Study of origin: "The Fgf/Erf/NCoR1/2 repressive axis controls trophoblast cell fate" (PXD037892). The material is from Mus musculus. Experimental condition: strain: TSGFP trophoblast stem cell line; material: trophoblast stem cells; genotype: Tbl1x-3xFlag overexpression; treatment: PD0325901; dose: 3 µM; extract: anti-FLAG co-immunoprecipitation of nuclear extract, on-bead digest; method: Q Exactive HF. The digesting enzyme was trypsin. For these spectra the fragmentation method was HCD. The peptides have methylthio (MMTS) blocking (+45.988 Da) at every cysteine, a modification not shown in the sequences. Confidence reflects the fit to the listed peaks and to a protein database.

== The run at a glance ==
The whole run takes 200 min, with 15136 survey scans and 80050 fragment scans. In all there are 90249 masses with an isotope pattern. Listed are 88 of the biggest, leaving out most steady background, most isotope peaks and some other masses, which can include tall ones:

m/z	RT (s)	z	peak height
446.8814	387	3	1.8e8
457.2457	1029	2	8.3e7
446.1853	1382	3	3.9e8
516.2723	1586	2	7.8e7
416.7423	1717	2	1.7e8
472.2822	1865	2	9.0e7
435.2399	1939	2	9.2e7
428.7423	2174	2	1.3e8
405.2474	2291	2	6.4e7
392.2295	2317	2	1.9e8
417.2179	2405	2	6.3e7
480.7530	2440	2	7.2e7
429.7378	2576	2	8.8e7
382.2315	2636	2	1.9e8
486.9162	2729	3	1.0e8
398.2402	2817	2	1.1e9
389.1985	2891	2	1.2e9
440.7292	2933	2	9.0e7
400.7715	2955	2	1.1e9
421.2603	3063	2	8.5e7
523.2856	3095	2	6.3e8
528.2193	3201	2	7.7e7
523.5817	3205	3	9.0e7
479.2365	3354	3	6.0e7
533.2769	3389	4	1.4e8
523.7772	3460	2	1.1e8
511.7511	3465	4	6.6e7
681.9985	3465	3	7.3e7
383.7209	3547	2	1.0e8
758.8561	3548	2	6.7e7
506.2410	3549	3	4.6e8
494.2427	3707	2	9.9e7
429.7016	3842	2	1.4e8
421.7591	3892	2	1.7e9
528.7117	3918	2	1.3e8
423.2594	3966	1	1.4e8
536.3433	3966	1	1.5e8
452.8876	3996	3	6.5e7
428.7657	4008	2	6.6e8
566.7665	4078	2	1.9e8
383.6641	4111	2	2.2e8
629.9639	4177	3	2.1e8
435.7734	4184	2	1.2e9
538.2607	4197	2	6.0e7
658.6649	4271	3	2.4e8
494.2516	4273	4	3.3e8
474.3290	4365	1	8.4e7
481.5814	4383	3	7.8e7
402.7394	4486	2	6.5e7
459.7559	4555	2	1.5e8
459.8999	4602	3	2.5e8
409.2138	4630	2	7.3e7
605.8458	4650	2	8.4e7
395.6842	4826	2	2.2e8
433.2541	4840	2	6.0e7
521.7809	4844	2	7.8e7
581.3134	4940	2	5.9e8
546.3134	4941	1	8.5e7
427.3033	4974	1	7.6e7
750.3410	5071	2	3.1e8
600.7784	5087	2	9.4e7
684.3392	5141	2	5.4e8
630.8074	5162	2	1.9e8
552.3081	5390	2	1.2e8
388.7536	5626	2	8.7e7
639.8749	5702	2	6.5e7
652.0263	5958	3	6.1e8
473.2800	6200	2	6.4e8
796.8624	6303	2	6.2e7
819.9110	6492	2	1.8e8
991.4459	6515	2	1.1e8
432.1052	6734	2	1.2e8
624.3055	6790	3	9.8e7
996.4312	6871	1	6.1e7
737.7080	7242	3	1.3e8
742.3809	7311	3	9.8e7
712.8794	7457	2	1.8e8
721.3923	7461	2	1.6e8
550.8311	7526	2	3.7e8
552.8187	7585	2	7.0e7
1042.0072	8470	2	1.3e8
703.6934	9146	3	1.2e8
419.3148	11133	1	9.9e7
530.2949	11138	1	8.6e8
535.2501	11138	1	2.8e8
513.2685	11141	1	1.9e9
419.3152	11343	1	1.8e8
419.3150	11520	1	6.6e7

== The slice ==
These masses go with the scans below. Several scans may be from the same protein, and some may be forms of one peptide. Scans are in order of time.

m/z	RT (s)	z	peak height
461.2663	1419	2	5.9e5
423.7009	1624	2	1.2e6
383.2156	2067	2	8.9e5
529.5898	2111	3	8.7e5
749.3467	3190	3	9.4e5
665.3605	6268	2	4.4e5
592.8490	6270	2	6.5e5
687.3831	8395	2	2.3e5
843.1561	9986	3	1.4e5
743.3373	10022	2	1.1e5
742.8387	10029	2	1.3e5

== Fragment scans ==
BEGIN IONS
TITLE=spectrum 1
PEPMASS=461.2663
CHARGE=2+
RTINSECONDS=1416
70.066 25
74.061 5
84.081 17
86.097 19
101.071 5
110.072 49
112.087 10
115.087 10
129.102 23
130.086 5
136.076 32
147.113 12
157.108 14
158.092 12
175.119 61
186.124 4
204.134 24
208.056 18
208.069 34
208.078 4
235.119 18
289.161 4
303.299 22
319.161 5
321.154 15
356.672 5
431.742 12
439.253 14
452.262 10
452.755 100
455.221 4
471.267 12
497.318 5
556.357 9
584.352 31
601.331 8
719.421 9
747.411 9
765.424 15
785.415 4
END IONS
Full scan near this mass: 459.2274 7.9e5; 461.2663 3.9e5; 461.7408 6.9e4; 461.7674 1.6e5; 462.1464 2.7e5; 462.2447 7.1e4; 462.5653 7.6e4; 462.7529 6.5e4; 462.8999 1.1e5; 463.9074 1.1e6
Identified fragments:
175.12	y1
765.42	y7
471.27	b5
584.35	b6
747.41	b7
157.11	y1-H2O
158.09	y1-NH3
321.15	y2-NH3
556.36	a6
719.42	a7
452.26	precursor-H2O++
452.76	precursor-NH3++
74.06	T immonium
86.10	L/I immonium
112.09	R-NH3 immonium
136.08	Y immonium
Candidate sequences:
1. RAATAIYR (highly likely)

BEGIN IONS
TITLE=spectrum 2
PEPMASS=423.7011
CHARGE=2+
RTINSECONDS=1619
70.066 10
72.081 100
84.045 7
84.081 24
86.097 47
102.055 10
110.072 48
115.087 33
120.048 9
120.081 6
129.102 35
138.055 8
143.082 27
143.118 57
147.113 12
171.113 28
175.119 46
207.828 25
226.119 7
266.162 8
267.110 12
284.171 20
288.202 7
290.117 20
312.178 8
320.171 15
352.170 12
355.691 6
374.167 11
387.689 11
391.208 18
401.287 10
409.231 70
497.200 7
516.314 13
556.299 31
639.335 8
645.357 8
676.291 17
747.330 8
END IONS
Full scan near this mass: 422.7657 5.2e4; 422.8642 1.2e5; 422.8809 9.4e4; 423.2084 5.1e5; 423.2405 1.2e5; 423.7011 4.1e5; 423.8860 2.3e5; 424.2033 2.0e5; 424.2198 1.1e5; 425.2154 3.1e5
Identified fragments:
147.11	y1
284.17	y2
676.29	y6
747.33	y7
374.17	y7++
171.11	b2
129.10	y1-H2O
266.16	y2-H2O
143.12	a2
72.08	V immonium
84.08	K-NH3 immonium
110.07	H immonium
Candidate sequences:
1. VAGCSVHK (highly likely)

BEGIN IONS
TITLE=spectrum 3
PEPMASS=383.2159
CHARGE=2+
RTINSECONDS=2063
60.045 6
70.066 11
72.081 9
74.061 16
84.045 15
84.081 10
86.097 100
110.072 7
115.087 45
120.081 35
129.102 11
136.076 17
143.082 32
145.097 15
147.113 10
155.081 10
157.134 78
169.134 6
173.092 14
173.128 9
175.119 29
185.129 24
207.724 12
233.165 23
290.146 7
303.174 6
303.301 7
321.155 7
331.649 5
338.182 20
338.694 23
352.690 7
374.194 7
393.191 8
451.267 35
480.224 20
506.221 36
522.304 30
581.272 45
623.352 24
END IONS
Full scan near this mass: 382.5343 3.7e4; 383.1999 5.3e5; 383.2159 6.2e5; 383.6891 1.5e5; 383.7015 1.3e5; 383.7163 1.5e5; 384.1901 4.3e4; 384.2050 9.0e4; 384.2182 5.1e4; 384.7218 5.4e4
Identified fragments:
175.12	y1
338.18	y2
451.27	y3
522.30	y4
623.35	y5
143.08	b2
321.16	y2-NH3
303.17	y5-H2O++
338.69	y6-H2O++
115.09	a2
145.10	internal AT-CO
155.08	internal AT-H2O
157.13	internal AI-CO
173.09	internal AT
185.13	internal AI
74.06	T immonium
86.10	L/I immonium
136.08	Y immonium
Candidate sequences:
1. AATAIYR (almost certain)

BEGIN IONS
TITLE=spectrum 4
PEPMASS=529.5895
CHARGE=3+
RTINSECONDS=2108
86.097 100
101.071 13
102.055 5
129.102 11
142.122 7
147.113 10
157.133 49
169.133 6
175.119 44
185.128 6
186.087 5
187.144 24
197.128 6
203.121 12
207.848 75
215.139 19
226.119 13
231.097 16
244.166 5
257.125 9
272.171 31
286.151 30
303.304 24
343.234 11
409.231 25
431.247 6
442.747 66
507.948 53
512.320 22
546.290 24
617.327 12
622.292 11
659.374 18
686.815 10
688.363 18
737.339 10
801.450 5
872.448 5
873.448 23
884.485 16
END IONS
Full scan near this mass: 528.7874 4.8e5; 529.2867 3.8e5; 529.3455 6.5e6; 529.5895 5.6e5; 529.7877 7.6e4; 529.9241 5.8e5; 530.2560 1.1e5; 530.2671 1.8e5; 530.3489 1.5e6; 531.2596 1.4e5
Identified fragments:
175.12	y1
272.17	y2
409.23	y3
546.29	y4
659.37	y5
884.49	y7
442.75	y7++
622.29	y10++
686.82	y11++
737.34	y12++
215.14	b2
197.13	b2-H2O
187.14	a2
226.12	internal PQ
231.10	internal TE
86.10	L/I immonium
101.07	Q immonium
102.06	E immonium
Candidate sequences:
1. LTEEDDPQIHHPR (almost certain)

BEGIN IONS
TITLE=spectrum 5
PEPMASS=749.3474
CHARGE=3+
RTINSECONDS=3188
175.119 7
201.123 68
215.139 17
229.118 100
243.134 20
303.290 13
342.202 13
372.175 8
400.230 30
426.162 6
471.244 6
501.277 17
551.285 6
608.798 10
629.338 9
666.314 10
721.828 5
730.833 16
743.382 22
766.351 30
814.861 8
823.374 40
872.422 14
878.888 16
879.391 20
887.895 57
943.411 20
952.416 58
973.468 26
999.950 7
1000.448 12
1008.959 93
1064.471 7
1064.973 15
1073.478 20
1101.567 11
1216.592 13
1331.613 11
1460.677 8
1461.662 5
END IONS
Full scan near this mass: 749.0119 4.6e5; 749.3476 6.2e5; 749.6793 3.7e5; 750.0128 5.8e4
Identified fragments:
175.12	y1
400.23	y3
501.28	y4
629.34	y5
743.38	y6
872.42	y7
973.47	y8
1101.57	y9
551.29	y9++
1216.59	y10
608.80	y10++
1331.61	y11
666.31	y11++
730.83	y12++
766.35	y13++
823.37	y14++
887.90	y15++
952.42	y16++
1008.96	y17++
1073.48	y18++
229.12	b2
342.20	b3
471.24	b4
721.83	y12-H2O++
814.86	y14-NH3++
878.89	y15-H2O++
943.41	y16-H2O++
999.95	y17-H2O++
1000.45	y17-NH3++
1064.47	y18-H2O++
1064.97	y18-NH3++
201.12	a2
215.14	internal EL-CO
243.13	internal EL
372.18	internal ELE
879.39	y15-H2O++ iso1
Candidate sequences:
1. VELEENAEDDKTENQTPQR via the M+1 peak (almost certain)

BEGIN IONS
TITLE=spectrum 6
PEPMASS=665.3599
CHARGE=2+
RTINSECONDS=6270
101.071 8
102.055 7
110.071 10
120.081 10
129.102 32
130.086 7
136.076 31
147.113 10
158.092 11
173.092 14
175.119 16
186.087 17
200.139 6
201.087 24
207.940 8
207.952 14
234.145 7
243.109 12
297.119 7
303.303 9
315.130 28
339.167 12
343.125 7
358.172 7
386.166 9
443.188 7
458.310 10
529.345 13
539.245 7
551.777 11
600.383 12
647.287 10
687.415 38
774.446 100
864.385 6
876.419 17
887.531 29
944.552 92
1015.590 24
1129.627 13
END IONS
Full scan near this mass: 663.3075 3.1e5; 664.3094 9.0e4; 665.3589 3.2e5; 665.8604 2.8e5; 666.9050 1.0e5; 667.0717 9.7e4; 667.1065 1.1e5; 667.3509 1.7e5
Identified fragments:
175.12	y1
458.31	y4
529.35	y5
600.38	y6
687.42	y7
774.45	y8
887.53	y9
944.55	y10
1015.59	y11
1129.63	y12
201.09	b2
315.13	b3
386.17	b4
443.19	b5
158.09	y1-NH3
297.12	b3-H2O
539.25	b6-NH3
173.09	a2
358.17	a4
186.09	internal NA
243.11	internal NAG
102.06	E immonium
Candidate sequences:
1. AENAGLSSAAGLLR (almost certain)

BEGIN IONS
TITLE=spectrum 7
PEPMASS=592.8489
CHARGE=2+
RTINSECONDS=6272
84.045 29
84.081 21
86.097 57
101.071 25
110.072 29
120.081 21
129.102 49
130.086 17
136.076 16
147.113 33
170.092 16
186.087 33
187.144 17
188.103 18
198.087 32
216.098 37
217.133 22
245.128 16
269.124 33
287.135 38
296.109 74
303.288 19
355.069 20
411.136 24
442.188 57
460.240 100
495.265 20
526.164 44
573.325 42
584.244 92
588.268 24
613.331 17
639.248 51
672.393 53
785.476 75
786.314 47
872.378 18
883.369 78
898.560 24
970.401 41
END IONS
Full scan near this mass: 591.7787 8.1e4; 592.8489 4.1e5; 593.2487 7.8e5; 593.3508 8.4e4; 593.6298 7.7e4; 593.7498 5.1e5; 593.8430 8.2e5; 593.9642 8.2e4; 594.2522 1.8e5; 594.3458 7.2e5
Identified fragments:
147.11	y1
460.24	y4
573.33	y5
672.39	y6
785.48	y7
898.56	y8
186.09	b2
287.14	b3
129.10	y1-H2O
130.09	y1-NH3
269.12	b3-H2O
84.05	E-H2O immonium
84.08	K-NH3 immonium
86.10	L/I immonium
Candidate sequences:
1. ANTLLVLPSEK (almost certain)
Probably mixed in: QSSPFLDDCK (2+, m/z 593.25): b2 216.10, y2 296.11, y3 411.14, y4 526.16, y5 639.25, y6 786.31, y7 883.37, y8 970.40

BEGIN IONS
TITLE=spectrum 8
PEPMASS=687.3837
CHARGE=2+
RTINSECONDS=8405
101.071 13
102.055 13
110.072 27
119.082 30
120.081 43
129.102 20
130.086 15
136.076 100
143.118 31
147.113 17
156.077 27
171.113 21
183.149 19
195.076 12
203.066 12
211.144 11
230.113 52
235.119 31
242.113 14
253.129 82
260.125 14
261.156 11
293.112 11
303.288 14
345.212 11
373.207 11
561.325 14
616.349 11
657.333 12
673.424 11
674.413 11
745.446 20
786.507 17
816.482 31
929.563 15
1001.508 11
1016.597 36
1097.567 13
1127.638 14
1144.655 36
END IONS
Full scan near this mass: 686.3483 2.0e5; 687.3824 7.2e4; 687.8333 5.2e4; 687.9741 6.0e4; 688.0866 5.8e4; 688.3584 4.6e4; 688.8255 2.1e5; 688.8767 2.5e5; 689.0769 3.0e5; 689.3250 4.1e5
Identified fragments:
147.11	y1
561.33	y5
674.41	y6
745.45	y7
816.48	y8
929.56	y9
1016.60	y10
1144.66	y11
230.11	b2
129.10	y1-H2O
130.09	y1-NH3
1127.64	y11-NH3
101.07	Q immonium
Candidate sequences:
1. TQQSLAAIVDSLK (almost certain)

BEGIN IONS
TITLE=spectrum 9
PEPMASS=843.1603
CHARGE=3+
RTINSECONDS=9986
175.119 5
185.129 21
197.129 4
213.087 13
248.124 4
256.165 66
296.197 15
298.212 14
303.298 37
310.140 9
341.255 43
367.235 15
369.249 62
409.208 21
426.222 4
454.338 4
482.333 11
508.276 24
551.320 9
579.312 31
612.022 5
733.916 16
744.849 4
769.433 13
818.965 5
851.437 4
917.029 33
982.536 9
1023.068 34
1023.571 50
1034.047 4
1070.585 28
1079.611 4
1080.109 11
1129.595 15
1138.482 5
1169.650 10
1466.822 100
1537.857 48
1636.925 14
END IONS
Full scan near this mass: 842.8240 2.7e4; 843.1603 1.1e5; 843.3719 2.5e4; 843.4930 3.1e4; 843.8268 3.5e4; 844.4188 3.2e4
Identified fragments: none made
Candidate sequences: none found

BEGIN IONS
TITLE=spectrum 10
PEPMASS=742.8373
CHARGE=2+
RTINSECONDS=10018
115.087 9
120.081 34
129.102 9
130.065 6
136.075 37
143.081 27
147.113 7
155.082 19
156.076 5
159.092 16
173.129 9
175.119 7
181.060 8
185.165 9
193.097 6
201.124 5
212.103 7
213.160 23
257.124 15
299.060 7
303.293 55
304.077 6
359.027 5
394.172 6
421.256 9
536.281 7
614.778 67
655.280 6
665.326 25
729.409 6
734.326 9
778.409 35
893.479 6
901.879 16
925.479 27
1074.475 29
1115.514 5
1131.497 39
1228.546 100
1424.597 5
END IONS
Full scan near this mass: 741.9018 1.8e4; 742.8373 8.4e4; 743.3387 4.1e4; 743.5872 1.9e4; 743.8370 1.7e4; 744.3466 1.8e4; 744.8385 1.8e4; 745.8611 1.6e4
Identified fragments:
175.12	y1
421.26	y3
536.28	y4
665.33	y5
778.41	y6
925.48	y7
1074.48	y8
1131.50	y9
1228.55	y10
614.78	y10++
143.08	b2
257.12	b3
394.17	b5-NH3
115.09	a2
734.33	precursor-NH3++
155.08	internal PG
212.10	internal NP
304.08	internal PGC
120.08	F immonium
Candidate sequences:
1. AANPGCFLEDFVR (almost certain)

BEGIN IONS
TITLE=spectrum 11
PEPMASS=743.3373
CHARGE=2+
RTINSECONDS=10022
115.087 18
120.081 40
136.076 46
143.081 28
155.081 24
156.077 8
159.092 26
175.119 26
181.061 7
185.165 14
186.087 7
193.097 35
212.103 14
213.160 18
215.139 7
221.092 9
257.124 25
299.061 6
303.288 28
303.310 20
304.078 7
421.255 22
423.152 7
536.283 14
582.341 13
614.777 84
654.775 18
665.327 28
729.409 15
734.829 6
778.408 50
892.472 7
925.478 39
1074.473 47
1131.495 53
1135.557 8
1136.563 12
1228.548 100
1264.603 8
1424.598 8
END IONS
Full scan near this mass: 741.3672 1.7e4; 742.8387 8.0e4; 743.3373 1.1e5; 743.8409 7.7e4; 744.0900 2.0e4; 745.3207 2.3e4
Identified fragments:
175.12	y1
421.26	y3
536.28	y4
665.33	y5
778.41	y6
925.48	y7
1074.47	y8
1131.50	y9
1228.55	y10
614.78	y10++
143.08	b2
257.12	b3
115.09	a2
155.08	internal PG
186.09	internal AN
212.10	internal NP
304.08	internal PGC
120.08	F immonium
Candidate sequences:
1. AANPGCFLEDFVR via the M+1 peak (almost certain)

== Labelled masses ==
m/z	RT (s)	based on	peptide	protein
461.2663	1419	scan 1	RAATAIYR	a variant or close relative of Raly
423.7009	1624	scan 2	VAGCSVHK	Raly
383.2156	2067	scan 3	AATAIYR	a variant or close relative of Raly
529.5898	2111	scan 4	LTEEDDPQIHHPR	Ankrd12
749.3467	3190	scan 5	VELEENAEDDKTENQTPQR via the M+1 peak	Ankrd12
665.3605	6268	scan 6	AENAGLSSAAGLLR	Junb
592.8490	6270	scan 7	ANTLLVLPSEK	Ankrd12
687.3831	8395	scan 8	TQQSLAAIVDSLK	Ankrd12
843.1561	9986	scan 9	unlabelled	-
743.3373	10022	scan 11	AANPGCFLEDFVR via the M+1 peak	Rab3gap1
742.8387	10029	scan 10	AANPGCFLEDFVR	Rab3gap1

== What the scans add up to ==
- Scans 1, 2 and 3: 3 peptides of RNA-binding protein Raly (Raly, Q64012) or of its close relatives.
- Scans 4, 5, 7 and 8: 4 peptides of Ankyrin repeat domain 12 (Ankrd12, G5E893). These scans cover residues 1559-1569, 1696-1714, 1752-1764 and 1788-1800 of its 2041 residues.